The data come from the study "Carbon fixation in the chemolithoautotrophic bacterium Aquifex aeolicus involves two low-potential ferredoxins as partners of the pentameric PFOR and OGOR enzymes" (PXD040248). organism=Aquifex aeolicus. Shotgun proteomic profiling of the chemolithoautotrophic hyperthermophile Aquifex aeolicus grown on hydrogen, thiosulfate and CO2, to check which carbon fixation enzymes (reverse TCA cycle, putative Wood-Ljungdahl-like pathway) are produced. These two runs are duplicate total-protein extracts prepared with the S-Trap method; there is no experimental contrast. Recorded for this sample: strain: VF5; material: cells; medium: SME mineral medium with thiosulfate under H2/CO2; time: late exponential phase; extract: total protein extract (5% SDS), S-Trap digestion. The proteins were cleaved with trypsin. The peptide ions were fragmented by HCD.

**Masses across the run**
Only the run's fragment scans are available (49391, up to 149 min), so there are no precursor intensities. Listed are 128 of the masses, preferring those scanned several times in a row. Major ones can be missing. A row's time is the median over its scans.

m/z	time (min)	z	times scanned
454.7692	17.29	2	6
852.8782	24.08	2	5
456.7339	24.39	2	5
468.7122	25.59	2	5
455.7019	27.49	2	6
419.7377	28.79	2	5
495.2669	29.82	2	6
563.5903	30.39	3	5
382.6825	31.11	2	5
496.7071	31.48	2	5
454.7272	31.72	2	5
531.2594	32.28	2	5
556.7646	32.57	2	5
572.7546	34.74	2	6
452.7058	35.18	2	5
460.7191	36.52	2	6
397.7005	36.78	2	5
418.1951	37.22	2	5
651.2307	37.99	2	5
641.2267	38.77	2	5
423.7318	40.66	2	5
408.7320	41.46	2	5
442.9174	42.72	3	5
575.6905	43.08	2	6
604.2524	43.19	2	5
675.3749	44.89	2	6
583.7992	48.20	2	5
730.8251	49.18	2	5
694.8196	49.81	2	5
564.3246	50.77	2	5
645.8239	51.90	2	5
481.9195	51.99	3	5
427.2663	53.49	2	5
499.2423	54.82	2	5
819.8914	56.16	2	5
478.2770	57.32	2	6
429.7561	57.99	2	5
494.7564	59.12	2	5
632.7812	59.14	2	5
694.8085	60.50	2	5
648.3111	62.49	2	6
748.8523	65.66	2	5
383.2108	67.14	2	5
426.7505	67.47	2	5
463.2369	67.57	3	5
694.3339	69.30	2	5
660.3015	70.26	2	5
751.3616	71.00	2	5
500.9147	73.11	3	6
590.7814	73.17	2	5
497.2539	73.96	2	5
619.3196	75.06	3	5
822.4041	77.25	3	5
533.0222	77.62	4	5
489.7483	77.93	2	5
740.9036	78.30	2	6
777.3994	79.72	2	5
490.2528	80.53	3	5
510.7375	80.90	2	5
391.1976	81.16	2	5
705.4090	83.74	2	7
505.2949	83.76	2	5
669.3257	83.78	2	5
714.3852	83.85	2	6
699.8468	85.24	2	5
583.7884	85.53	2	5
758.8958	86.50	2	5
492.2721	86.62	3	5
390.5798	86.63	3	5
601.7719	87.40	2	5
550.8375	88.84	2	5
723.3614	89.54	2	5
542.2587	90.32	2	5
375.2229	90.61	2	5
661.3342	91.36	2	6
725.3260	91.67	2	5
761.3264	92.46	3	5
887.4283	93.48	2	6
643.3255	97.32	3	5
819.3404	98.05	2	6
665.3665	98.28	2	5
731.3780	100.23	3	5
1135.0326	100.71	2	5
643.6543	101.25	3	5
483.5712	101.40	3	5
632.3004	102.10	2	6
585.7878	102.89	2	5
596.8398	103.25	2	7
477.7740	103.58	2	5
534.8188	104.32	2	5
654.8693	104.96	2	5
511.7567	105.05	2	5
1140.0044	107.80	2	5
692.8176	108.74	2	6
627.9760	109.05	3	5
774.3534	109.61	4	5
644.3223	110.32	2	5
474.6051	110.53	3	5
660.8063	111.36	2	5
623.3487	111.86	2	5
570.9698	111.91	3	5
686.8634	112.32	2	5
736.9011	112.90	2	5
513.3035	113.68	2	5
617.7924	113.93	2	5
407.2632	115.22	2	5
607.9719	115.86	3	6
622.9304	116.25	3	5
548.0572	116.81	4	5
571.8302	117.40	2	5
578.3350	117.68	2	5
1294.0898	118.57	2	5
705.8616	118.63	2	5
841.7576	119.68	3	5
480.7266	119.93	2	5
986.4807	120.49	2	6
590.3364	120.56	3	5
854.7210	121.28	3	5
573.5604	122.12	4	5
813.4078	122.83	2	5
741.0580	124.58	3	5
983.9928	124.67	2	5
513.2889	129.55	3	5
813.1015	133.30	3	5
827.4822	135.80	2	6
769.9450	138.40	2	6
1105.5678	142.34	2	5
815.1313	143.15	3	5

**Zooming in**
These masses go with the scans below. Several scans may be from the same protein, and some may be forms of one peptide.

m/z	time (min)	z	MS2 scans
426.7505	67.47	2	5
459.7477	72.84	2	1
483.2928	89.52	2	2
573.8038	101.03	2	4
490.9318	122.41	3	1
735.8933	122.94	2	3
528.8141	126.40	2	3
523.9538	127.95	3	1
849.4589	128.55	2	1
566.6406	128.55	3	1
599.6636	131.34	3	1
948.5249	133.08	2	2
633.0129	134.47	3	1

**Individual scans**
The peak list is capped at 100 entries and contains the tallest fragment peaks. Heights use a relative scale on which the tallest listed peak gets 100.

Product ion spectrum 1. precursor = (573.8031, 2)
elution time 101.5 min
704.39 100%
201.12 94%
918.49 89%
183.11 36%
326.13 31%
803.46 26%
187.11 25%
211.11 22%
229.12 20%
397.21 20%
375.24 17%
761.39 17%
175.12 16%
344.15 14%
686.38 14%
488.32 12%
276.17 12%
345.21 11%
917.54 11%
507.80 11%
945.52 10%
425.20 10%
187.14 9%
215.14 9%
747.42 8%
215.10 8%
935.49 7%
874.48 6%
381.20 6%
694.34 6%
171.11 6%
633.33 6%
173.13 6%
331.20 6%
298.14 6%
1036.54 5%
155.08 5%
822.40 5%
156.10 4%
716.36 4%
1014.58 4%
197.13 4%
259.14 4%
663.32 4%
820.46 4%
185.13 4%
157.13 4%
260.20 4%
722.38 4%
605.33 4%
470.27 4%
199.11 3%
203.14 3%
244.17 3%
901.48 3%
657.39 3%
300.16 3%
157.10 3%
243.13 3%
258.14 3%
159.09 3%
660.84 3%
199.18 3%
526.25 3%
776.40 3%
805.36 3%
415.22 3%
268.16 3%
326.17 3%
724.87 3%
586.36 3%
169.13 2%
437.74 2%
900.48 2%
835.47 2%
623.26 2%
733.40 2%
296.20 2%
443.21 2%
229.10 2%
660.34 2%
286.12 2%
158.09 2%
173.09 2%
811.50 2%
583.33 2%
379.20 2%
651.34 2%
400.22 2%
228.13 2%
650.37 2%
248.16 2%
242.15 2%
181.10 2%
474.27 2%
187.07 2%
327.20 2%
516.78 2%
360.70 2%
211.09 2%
Explained peaks: y1 (175.12), y2 (276.17), y3 (375.24), y4 (488.32), y6 (704.39), y7 (803.46), y8 (918.49), b2 (229.12), b3 (344.15), b4 (443.21), y1-NH3 (158.09), y2-NH3 (259.14), y6-H2O (686.38), y8-H2O (900.48), b2-H2O (211.11), b3-H2O (326.13), b4-H2O (425.20), a2 (201.12), a4 (415.22), VD-CO internal (187.11), VD internal (215.10)
Peptide: EVDVESLVTR, probability 99%

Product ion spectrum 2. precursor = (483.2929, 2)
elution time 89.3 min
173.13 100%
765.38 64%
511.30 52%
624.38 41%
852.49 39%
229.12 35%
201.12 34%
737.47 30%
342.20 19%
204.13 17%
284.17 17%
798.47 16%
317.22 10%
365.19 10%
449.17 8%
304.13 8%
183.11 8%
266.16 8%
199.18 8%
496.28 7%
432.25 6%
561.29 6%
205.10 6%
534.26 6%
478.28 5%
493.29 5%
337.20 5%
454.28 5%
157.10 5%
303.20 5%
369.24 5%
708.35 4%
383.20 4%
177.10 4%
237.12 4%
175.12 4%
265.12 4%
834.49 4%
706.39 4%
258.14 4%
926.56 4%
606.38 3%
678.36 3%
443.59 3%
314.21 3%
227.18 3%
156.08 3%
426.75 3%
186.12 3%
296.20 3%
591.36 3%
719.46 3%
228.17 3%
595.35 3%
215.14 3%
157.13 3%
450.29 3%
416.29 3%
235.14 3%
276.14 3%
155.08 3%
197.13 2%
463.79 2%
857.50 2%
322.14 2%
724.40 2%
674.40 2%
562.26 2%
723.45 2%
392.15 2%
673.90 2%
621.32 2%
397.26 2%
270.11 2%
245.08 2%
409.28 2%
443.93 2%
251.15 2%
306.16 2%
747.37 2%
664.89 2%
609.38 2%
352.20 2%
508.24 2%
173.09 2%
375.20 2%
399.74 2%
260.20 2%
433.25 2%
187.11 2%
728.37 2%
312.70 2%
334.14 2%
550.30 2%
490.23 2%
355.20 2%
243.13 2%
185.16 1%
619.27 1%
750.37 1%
Explained peaks: y2 (284.17), y3 (397.26), y4 (454.28), y5 (511.30), y6 (624.38), y6²⁺ (312.70), y7 (737.47), y7²⁺ (369.24), y8 (852.49), y8²⁺ (426.75), b2 (229.12), b3 (342.20), y2-H2O (266.16), y8-H2O (834.49), a2 (201.12), a3 (314.21), GGLH internal (365.19)
Peptide: IDLLGGLHK, probability 99%

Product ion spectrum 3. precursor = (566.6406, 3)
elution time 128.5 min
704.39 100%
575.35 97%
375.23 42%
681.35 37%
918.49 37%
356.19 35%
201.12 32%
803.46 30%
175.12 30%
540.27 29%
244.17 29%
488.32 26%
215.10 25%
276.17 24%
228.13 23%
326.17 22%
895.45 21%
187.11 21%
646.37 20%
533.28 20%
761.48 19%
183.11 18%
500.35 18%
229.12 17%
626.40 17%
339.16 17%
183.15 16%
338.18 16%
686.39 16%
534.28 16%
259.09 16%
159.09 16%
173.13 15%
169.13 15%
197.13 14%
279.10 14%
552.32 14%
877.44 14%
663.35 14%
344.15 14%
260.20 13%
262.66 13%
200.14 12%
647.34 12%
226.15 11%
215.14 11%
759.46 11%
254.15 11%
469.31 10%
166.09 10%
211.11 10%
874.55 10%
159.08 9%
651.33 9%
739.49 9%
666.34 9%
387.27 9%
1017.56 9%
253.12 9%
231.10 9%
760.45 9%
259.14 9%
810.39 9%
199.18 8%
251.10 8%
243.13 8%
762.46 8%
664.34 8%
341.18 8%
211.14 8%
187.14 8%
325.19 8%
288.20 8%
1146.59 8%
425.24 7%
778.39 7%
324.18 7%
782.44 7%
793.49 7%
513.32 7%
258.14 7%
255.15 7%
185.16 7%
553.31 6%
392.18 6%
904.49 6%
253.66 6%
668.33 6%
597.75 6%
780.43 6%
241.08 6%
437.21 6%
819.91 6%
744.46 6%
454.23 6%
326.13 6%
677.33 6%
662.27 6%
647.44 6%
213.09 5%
Against scan 1, the neutral mass is about 551.31 Da heavier. Recurring here: that scan's y1, y2, y3, y4, y6, y7 and y8. Shifted by that mass: that scan's b2 to 780.43 (b7 here), b3 to 895.45 (b8 here).
Explained peaks: y1 (175.12), y2 (276.17), y3 (375.23), y4 (488.32), y5 (575.35), y6 (704.39), y7 (803.46), y8 (918.49), y9 (1017.56), y10 (1146.59), b2 (228.13), b3 (356.19), b5 (552.32), b6 (681.35), b7 (780.43), b8 (895.45), y2-NH3 (259.14), y6-H2O (686.39), b2-NH3 (211.11), b3-H2O (338.18), b3-NH3 (339.16), b6-H2O (663.35), b8-H2O (877.44), a2 (200.14), PV-CO internal (169.13), SL-CO internal (173.13), SL-H2O internal (183.11), VD-CO internal (187.11), PV internal (197.13), SL internal (201.12), VD internal (215.10), VE internal (229.12), VQP internal (325.19), EVD-H2O internal (326.13), PVE internal (326.17), EVD internal (344.15), QPVE internal (454.23), PVEVD internal (540.27)
Peptide: QVQPVEVDVESLVTR, probability 99%

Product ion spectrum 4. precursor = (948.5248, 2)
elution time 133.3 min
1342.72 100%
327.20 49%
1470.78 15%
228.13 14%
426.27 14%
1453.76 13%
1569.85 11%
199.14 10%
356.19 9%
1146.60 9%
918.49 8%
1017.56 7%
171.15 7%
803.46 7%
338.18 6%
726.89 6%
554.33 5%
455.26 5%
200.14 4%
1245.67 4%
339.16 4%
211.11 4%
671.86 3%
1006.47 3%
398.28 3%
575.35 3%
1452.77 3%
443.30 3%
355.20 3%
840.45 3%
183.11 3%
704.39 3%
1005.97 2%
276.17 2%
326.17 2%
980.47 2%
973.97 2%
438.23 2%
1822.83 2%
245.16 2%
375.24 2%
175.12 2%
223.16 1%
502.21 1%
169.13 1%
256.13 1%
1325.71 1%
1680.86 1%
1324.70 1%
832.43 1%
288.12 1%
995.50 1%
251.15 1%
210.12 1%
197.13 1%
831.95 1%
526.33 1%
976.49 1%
Compared with scan 3, this peptide measures about 198.14 Da heavier. The peaks in common include scan 3's y2, y3, y5, y6, y7, y8, y9 and y10. Shifted by that mass: that scan's b2 to 426.27 (b4 here), b3 to 554.33 (b5 here).
Explained peaks: y1 (175.12), y2 (276.17), y3 (375.24), y5 (575.35), y6 (704.39), y7 (803.46), y8 (918.49), y9 (1017.56), y10 (1146.60), y11 (1245.67), y12 (1342.72), y12²⁺ (671.86), y13 (1470.78), y14 (1569.85), b2 (199.14), b3 (327.20), b4 (426.27), b5 (554.33), y12-H2O (1324.70), y13-H2O (1452.77), y13-NH3 (1453.76), y13-H2O²⁺ (726.89), y15-H2O²⁺ (840.45), a2 (171.15), a4 (398.28), a5 (526.33), PV-CO internal (169.13), PV internal (197.13), VQ-CO internal (200.14), VQ internal (228.13), PVE internal (326.17), QVQ internal (356.19), VQVQ internal (455.26), y12-H2O iso1 (1325.71)
Peptide: VVQVQPVEVDVESLVTR, probability 99%

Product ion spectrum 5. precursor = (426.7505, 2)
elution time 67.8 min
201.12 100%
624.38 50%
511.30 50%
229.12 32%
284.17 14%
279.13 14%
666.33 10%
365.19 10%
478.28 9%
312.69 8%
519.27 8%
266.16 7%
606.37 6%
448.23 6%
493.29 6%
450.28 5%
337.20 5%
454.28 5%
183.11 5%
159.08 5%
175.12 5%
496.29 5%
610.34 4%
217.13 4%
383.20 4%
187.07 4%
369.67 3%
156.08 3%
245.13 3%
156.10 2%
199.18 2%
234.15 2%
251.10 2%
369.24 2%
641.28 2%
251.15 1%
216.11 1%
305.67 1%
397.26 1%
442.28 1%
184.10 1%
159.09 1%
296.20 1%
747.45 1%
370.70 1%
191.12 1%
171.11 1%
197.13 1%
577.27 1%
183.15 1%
Relative to scan 2, the neutral mass is about 113.08 Da lighter. Recurring here: that scan's y2, y3, y4, y5, y6, y6²⁺ and y7²⁺. Shifted by that mass: that scan's b3 to 229.12 (b2 here).
Explained peaks: y2 (284.17), y3 (397.26), y4 (454.28), y5 (511.30), y6 (624.38), y6²⁺ (312.69), y7²⁺ (369.24), b2 (229.12), y2-H2O (266.16), a2 (201.12), LG internal (171.11), LH internal (251.15), GGLH internal (365.19)
Peptide: DLLGGLHK, probability 99%

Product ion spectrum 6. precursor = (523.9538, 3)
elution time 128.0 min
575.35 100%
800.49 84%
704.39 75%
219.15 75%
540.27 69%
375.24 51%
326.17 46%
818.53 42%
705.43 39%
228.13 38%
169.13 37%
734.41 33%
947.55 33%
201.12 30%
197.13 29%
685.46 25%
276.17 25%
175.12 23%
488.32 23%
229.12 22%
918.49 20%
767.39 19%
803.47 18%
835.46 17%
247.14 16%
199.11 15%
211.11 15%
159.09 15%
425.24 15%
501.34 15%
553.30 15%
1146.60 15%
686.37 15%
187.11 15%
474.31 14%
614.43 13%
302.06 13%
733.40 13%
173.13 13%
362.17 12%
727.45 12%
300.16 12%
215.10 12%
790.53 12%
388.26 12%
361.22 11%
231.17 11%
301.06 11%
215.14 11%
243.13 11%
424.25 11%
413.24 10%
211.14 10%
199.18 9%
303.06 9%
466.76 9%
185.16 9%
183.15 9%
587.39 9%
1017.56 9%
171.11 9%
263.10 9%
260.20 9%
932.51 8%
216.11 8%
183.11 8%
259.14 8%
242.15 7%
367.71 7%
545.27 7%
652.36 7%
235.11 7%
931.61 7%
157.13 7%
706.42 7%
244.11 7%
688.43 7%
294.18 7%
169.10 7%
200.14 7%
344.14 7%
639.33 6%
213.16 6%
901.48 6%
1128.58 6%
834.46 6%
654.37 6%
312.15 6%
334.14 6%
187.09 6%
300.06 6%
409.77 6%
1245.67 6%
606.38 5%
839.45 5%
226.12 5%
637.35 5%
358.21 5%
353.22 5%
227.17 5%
Compared with scan 3, this peptide measures about 128.06 Da lighter. The peaks in common include scan 3's y3, y4, y5, y6, y7, y8, y9 and y10. Moved by the same mass: that scan's b3 to 228.13 (b2 here), b5 to 424.25 (b4 here), b6 to 553.30 (b5 here), b7 to 652.36 (b6 here), b8 to 767.39 (b7 here).
Explained peaks: y1 (175.12), y2 (276.17), y3 (375.24), y4 (488.32), y5 (575.35), y6 (704.39), y7 (803.47), y8 (918.49), y9 (1017.56), y10 (1146.60), y11 (1245.67), b2 (228.13), b4 (424.25), b5 (553.30), b6 (652.36), b7 (767.39), y2-NH3 (259.14), y3-NH3 (358.21), y10-H2O (1128.58), b2-NH3 (211.11), a2 (200.14), PVE internal (326.17), EVD internal (344.14), PVEV internal (425.24), PVEVD internal (540.27)
Peptide: VQPVEVDVESLVTR, probability 99%

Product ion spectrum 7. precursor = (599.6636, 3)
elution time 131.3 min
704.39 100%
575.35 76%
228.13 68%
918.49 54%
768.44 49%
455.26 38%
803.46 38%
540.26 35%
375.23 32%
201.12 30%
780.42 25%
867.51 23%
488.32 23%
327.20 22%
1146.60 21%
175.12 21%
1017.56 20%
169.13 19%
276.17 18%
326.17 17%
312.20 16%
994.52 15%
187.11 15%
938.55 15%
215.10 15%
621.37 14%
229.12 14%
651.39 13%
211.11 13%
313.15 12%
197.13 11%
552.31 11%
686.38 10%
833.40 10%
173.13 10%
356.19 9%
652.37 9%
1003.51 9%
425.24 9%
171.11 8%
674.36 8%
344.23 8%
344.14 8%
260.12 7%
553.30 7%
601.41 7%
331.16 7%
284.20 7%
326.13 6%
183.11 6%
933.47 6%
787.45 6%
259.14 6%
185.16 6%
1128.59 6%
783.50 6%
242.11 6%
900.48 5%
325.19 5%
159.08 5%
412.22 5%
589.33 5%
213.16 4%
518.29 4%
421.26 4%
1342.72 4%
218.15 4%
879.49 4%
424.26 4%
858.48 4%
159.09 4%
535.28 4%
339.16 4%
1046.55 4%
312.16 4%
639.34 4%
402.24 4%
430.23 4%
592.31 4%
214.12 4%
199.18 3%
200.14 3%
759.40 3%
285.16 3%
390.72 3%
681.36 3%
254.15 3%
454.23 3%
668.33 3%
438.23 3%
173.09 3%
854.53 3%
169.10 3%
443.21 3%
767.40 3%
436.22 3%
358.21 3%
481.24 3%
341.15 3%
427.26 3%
Compared with scan 4, this peptide measures about 99.07 Da lighter. Shared peaks include that scan's y3, y5, y6, y7, y8, y9, y10 and y12. Shifted by that mass: scan 4's b3 to 228.13 (b2 here), b4 to 327.20 (b3 here), b5 to 455.26 (b4 here).
Explained peaks: y1 (175.12), y2 (276.17), y3 (375.23), y4 (488.32), y5 (575.35), y6 (704.39), y7 (803.46), y7²⁺ (402.24), y8 (918.49), y9 (1017.56), y10 (1146.60), y12 (1342.72), b2 (228.13), b3 (327.20), b4 (455.26), b5 (552.31), b6 (651.39), b7 (780.42), b8 (879.49), b9 (994.52), y2-NH3 (259.14), y3-NH3 (358.21), y6-H2O (686.38), y8-H2O (900.48), y10-H2O (1128.59), b2-NH3 (211.11), b4-NH3 (438.23), b5-NH3 (535.28), a2 (200.14), a4 (427.26), PV-CO internal (169.13), SL-CO internal (173.13), SL-H2O internal (183.11), LV-CO internal (185.16), VD-CO internal (187.11), PV internal (197.13), SL internal (201.12), LV internal (213.16), VD internal (215.10), VE internal (229.12), VQP internal (325.19), EVD-H2O internal (326.13), EVD internal (344.14), QVQ internal (356.19), VQPV internal (424.26), PVEV internal (425.24), VEVD internal (443.21), QPVE internal (454.23), PVEVD internal (540.26), PVEVDV internal (639.34)
Peptide: VQVQPVEVDVESLVTR, probability 99%

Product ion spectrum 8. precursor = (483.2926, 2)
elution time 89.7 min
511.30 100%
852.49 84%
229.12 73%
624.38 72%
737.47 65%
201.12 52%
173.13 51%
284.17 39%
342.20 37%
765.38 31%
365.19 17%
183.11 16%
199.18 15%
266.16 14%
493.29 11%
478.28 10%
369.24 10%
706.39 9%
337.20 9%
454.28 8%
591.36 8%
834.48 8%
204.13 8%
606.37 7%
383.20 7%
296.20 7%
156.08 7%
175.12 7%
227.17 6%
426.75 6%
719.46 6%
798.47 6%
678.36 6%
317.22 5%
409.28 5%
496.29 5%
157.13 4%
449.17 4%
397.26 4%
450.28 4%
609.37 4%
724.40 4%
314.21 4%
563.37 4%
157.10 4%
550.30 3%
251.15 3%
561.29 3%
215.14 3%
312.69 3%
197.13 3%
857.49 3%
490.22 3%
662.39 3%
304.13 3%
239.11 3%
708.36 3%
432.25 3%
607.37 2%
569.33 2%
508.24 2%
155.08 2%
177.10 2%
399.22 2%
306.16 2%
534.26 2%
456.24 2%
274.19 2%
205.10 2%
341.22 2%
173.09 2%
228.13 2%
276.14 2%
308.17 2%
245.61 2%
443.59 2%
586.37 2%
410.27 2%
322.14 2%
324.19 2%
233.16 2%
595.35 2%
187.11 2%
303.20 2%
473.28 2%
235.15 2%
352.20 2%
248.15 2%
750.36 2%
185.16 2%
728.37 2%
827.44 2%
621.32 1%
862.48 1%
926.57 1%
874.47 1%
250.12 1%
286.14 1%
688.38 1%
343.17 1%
The same precursor as scan 2 and at about the same time. Shared peaks include scan 2's y4, y5, y6, y6²⁺, y7, y7²⁺, y8 and y8²⁺.
Explained peaks: y2 (284.17), y3 (397.26), y4 (454.28), y5 (511.30), y6 (624.38), y6²⁺ (312.69), y7 (737.47), y7²⁺ (369.24), y8 (852.49), y8²⁺ (426.75), b2 (229.12), b3 (342.20), b6 (569.33), y2-H2O (266.16), y8-H2O (834.48), b3-H2O (324.19), a2 (201.12), a3 (314.21), LL-CO internal (199.18), LL internal (227.17), LGG internal (228.13), LH internal (251.15), GLH internal (308.17), LLGG internal (341.22), GGLH internal (365.19), DLLG internal (399.22)
Peptide: IDLLGGLHK, probability 99%

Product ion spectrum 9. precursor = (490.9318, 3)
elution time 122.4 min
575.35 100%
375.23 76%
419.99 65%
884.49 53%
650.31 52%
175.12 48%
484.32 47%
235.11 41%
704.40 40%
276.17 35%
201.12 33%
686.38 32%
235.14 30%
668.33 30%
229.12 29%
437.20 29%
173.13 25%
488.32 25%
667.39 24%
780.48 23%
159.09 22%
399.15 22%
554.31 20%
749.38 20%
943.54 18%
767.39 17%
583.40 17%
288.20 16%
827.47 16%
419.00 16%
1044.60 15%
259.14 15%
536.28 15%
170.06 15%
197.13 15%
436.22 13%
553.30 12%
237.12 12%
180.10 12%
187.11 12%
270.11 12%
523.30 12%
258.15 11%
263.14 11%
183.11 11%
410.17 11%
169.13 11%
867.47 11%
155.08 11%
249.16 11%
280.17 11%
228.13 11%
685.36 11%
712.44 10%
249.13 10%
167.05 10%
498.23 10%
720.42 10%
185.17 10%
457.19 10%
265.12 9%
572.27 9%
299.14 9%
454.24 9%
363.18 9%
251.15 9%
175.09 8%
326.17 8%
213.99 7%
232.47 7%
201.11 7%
Compared with scan 6, the neutral mass is about 99.07 Da lighter. Recurring here: that scan's y1, y2, y3, y4, y5 and y6. Moved by the same mass: that scan's b5 to 454.24 (b4 here), b6 to 553.30 (b5 here), b7 to 668.33 (b6 here).
Explained peaks: y1 (175.12), y2 (276.17), y3 (375.23), y4 (488.32), y5 (575.35), y6 (704.40), b4 (454.24), b5 (553.30), b6 (668.33), b7 (767.39), y2-NH3 (259.14), y6-H2O (686.38), b4-H2O (436.22), b4-NH3 (437.20), b5-NH3 (536.28), b6-H2O (650.31), b7-H2O (749.38), PVE internal (326.17)
Peptide: QPVEVDVESLVTR, probability 99%

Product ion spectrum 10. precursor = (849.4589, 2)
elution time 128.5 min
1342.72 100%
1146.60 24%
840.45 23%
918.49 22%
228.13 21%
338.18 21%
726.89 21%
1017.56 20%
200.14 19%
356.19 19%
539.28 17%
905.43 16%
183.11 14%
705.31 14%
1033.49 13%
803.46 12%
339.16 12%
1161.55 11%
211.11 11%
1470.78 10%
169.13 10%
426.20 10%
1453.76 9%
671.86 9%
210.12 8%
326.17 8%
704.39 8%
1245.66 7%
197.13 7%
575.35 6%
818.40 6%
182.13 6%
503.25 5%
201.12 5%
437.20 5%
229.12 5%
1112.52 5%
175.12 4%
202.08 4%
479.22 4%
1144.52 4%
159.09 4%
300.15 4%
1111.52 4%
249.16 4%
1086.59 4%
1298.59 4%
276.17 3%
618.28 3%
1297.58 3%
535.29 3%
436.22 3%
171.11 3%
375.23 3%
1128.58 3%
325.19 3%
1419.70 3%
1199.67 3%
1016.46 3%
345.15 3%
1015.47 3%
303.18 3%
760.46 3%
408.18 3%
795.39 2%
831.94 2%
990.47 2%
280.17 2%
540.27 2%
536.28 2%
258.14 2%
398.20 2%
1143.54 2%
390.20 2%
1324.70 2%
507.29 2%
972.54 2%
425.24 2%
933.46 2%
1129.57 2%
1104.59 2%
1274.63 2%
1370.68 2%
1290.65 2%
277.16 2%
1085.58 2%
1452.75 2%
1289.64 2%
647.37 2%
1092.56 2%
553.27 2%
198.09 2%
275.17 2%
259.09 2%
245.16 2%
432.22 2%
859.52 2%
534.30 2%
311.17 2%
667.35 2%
Same neutral mass as scan 3, at another charge and at about the same time. The peaks in common include that scan's y2, y3, y5, y6, y7, y8, y9 and y10.
Explained peaks: y1 (175.12), y2 (276.17), y3 (375.23), y5 (575.35), y6 (704.39), y7 (803.46), y8 (918.49), y9 (1017.56), y10 (1146.60), y11 (1245.66), y12 (1342.72), y12²⁺ (671.86), y13 (1470.78), b2 (228.13), b3 (356.19), y10-H2O (1128.58), y10-NH3 (1129.57), y12-H2O (1324.70), y13-NH3 (1453.76), y13-H2O²⁺ (726.89), b2-H2O (210.12), b2-NH3 (211.11), b3-H2O (338.18), b3-NH3 (339.16), b4-NH3 (436.22), b5-NH3 (535.29), a2 (200.14), prec-H2O²⁺ (840.45), PV-CO internal (169.13), SL-H2O internal (183.11), PV internal (197.13), SL internal (201.12), VE internal (229.12), VQP internal (325.19), PVE internal (326.17), PVEV internal (425.24), PVEVD internal (540.27)
Peptide: QVQPVEVDVESLVTR, probability 99%

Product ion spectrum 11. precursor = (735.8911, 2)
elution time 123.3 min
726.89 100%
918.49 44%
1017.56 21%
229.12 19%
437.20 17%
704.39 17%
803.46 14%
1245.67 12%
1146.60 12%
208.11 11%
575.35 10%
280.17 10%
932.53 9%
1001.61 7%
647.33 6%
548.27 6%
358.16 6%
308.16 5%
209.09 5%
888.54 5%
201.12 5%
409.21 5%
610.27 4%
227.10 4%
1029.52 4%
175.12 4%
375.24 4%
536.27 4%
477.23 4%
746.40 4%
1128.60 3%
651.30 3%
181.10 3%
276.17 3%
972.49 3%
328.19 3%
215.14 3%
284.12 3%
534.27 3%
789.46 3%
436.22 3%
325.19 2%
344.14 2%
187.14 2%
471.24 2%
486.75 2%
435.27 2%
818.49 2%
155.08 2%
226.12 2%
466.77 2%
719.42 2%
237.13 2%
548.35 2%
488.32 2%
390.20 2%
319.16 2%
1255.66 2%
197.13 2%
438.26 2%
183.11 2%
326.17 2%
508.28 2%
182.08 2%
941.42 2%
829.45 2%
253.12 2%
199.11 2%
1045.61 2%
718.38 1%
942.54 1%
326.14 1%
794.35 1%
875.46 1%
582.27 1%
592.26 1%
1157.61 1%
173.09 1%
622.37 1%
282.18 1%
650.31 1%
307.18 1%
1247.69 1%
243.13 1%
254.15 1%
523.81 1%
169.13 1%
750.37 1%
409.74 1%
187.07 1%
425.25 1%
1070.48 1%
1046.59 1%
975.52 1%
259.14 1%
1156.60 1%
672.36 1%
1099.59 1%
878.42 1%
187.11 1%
Same neutral mass as scan 9, in a different charge state. Recurring here: that scan's y1, y2, y3, y4, y5 and y6.
Explained peaks: y1 (175.12), y2 (276.17), y3 (375.24), y4 (488.32), y5 (575.35), y6 (704.39), y7 (803.46), y8 (918.49), y9 (1017.56), y10 (1146.60), y11 (1245.67), b2 (226.12), b3 (325.19), y2-NH3 (259.14), y10-H2O (1128.60), b2-H2O (208.11), b2-NH3 (209.09), b3-H2O (307.18), b3-NH3 (308.16), b4-H2O (436.22), b4-NH3 (437.20), b5-NH3 (536.27), b6-H2O (650.31), b6-NH3 (651.30), b7-NH3 (750.37), b8-H2O (878.42), prec-H2O²⁺ (726.89), PV-CO internal (169.13), SL-H2O internal (183.11), PV internal (197.13), SL internal (201.12), VE internal (229.12), EVD-H2O internal (326.14), PVE internal (326.17), VEV internal (328.19), EVD internal (344.14)
Peptide: QPVEVDVESLVTR, probability 99%

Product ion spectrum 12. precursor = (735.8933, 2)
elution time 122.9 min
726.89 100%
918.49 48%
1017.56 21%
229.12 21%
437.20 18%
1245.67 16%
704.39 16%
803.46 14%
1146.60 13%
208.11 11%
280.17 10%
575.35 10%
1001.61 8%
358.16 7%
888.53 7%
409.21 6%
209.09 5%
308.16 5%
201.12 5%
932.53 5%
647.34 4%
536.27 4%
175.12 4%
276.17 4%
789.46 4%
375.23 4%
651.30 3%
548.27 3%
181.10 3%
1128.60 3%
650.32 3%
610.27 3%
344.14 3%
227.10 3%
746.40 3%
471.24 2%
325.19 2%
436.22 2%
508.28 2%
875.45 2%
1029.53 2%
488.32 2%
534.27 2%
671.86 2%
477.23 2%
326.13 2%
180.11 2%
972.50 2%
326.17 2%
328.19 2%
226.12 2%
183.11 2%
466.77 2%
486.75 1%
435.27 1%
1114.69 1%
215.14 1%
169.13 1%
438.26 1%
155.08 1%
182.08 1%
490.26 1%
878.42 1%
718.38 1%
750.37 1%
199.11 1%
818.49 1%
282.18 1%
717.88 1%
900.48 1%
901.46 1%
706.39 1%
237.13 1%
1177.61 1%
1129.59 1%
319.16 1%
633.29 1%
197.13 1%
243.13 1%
The same neutral mass as scan 9, at another charge. Recurring here: scan 9's y1, y2, y3, y4, y5 and y6.
Explained peaks: y1 (175.12), y2 (276.17), y3 (375.23), y4 (488.32), y5 (575.35), y6 (704.39), y7 (803.46), y8 (918.49), y9 (1017.56), y10 (1146.60), y11 (1245.67), y12²⁺ (671.86), b2 (226.12), b3 (325.19), y8-H2O (900.48), y8-NH3 (901.46), b2-H2O (208.11), b2-NH3 (209.09), b3-NH3 (308.16), b4-H2O (436.22), b4-NH3 (437.20), b5-NH3 (536.27), b6-H2O (650.32), b6-NH3 (651.30), b7-NH3 (750.37), b8-H2O (878.42), b11-H2O (1177.61), prec-H2O²⁺ (726.89), PV-CO internal (169.13), SL-H2O internal (183.11), PV internal (197.13), SL internal (201.12), VE internal (229.12), EVD-H2O internal (326.13), PVE internal (326.17), VEV internal (328.19), EVD internal (344.14)
Peptide: QPVEVDVESLVTR, probability 99%

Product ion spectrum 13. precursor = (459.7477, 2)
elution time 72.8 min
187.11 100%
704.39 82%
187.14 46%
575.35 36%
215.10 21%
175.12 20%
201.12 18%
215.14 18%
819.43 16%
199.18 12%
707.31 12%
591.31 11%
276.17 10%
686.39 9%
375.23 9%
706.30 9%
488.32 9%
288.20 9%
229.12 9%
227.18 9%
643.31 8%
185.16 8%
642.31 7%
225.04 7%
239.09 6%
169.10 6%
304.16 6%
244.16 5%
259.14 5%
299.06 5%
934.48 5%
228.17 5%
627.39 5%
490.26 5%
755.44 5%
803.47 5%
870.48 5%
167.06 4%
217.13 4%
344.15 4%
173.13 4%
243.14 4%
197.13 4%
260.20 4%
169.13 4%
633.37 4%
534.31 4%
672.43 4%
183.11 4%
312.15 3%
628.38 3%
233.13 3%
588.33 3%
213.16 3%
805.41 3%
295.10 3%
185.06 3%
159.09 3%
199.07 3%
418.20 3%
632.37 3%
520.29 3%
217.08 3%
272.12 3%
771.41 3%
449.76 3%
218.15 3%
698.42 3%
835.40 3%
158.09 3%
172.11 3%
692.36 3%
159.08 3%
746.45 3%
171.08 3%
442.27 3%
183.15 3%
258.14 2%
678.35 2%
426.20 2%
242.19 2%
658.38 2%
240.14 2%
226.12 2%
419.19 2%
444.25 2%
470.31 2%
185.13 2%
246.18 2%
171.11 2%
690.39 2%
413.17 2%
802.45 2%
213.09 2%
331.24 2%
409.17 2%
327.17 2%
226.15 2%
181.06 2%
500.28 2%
Compared with scan 1, this peptide measures about 228.11 Da lighter. The peaks in common include that scan's y1, y2, y3, y4, y6 and y7. Shifted by that mass: that scan's b4 to 215.10 (b2 here).
Explained peaks: y1 (175.12), y2 (276.17), y3 (375.23), y4 (488.32), y5 (575.35), y6 (704.39), y7 (803.47), b2 (215.10), b3 (344.15), y1-NH3 (158.09), y2-NH3 (259.14), y4-H2O (470.31), y6-H2O (686.39), b4-H2O (413.17), a2 (187.11), SL-CO internal (173.13), SL-H2O internal (183.11), LV-CO internal (185.16), ES-H2O internal (199.07), SL internal (201.12), LV internal (213.16), ES internal (217.08), VE internal (229.12)
Peptide: DVESLVTR, probability 99%

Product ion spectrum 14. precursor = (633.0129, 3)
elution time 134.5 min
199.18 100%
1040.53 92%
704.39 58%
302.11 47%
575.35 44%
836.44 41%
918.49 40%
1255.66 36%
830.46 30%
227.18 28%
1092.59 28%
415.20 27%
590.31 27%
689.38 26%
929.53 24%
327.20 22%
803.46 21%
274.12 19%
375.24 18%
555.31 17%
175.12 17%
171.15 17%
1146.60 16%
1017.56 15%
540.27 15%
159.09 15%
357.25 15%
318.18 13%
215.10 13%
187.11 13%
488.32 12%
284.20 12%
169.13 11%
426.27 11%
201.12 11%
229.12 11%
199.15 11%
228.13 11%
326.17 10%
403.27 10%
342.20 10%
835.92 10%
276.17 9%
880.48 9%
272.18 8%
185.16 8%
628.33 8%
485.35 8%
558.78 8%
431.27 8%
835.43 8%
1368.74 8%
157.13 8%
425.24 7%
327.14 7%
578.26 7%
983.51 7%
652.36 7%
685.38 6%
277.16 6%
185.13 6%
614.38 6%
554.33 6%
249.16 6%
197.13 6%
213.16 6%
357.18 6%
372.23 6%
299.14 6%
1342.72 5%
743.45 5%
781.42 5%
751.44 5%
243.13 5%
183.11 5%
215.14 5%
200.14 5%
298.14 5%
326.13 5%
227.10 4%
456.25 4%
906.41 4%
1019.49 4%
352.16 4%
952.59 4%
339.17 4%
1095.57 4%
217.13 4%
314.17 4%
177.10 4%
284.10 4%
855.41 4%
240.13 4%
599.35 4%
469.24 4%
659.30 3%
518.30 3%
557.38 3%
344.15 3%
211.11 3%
Against scan 4, the neutral mass is about 0.98 Da heavier. Shared peaks include that scan's y3, y5, y6, y7, y8, y9, y10 and y12. Moved by the same mass: that scan's b5 to 555.31.
Explained peaks: y1 (175.12), y2 (276.17), y3 (375.24), y4 (488.32), y5 (575.35), y6 (704.39), y7 (803.46), y8 (918.49), y9 (1017.56), y10 (1146.60), y12 (1342.72), b2 (199.15), b3 (327.20), b4 (426.27), b5 (555.31), b6 (652.36), b7 (751.44), b8 (880.48), a2 (171.15), VDV internal (314.17), EVD-H2O internal (326.13), VQ[Deamidated]P internal (326.17), EVD internal (344.15), QVQ[Deamidated] internal (357.18), VQ[Deamidated]PV internal (425.24), VQVQ[Deamidated] internal (456.25), PVEVD internal (540.27)
Peptide: VVQVQ[Deamidated]PVEVDVESLVTR, probability 99%

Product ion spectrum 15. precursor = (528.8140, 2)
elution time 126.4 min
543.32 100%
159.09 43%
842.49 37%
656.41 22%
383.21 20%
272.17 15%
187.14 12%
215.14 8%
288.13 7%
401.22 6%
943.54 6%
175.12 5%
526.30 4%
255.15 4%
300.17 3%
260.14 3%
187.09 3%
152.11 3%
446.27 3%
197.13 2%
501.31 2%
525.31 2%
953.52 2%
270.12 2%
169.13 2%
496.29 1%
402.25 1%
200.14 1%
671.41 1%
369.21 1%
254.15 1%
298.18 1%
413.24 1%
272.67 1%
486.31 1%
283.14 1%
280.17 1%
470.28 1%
Explained peaks: y1 (175.12), y4 (446.27), y5 (543.32), y6 (656.41), y7 (842.49), y8 (943.54), b2 (215.14), b3 (401.22), y5-H2O (525.31), y5-NH3 (526.30), y7-NH3²⁺ (413.24), b2-H2O (197.13), b3-H2O (383.21), b4-H2O (496.29), a2 (187.14), TW-CO internal (260.14), TW-H2O internal (270.12), WL-CO internal (272.17), LPS-H2O internal (280.17), TW internal (288.13), LPS internal (298.18), WL internal (300.17), PSLA internal (369.21), immonium W (159.09)
Peptide: LTWLPSLAR, probability 99%

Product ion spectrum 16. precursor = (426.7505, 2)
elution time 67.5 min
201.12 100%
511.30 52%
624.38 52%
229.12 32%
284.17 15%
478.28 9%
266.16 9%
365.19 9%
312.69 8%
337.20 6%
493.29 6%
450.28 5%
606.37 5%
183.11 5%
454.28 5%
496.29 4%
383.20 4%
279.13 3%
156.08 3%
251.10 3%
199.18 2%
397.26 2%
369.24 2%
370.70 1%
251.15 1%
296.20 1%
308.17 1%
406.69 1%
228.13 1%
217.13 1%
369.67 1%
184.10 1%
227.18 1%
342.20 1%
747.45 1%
Same precursor as scan 5 and at about the same time. Recurring here: that scan's b2, y2, y3, y4, y5, y6, y6²⁺ and y7²⁺.
Explained peaks: y2 (284.17), y3 (397.26), y4 (454.28), y5 (511.30), y6 (624.38), y6²⁺ (312.69), y7²⁺ (369.24), b2 (229.12), b3 (342.20), y2-H2O (266.16), a2 (201.12), LL-CO internal (199.18), LL internal (227.18), LGG internal (228.13), LH internal (251.15), GLH internal (308.17), GGLH internal (365.19)
Peptide: DLLGGLHK, probability 99%

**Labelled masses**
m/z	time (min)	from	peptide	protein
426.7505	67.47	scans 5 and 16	DLLGGLHK	Bacterio-opsin activator (O67839)
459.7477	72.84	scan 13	DVESLVTR	Bacterio-opsin activator (O67839)
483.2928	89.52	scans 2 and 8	IDLLGGLHK	Bacterio-opsin activator (O67839)
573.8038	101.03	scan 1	EVDVESLVTR	Bacterio-opsin activator (O67839)
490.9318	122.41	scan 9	QPVEVDVESLVTR	Bacterio-opsin activator (O67839)
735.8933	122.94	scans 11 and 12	QPVEVDVESLVTR	Bacterio-opsin activator (O67839)
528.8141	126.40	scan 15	LTWLPSLAR	Bacterio-opsin activator (O67839)
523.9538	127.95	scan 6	VQPVEVDVESLVTR	Bacterio-opsin activator (O67839)
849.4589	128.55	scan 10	QVQPVEVDVESLVTR	Bacterio-opsin activator (O67839)
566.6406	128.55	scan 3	QVQPVEVDVESLVTR	Bacterio-opsin activator (O67839)
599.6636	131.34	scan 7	VQVQPVEVDVESLVTR	Bacterio-opsin activator (O67839)
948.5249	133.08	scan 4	VVQVQPVEVDVESLVTR	Bacterio-opsin activator (O67839)
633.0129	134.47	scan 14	VVQVQ[Deamidated]PVEVDVESLVTR	Bacterio-opsin activator (O67839)

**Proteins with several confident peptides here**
- Scans 1, 2, 3, 4, 5, 6, 7, 8, 9, 10, 11, 12, 13, 14, 15 and 16: 10 peptides of Bacterio-opsin activator (aq_2056, O67839). These scans cover residues 2-18, 24-32 and 39-47 of its 211 residues.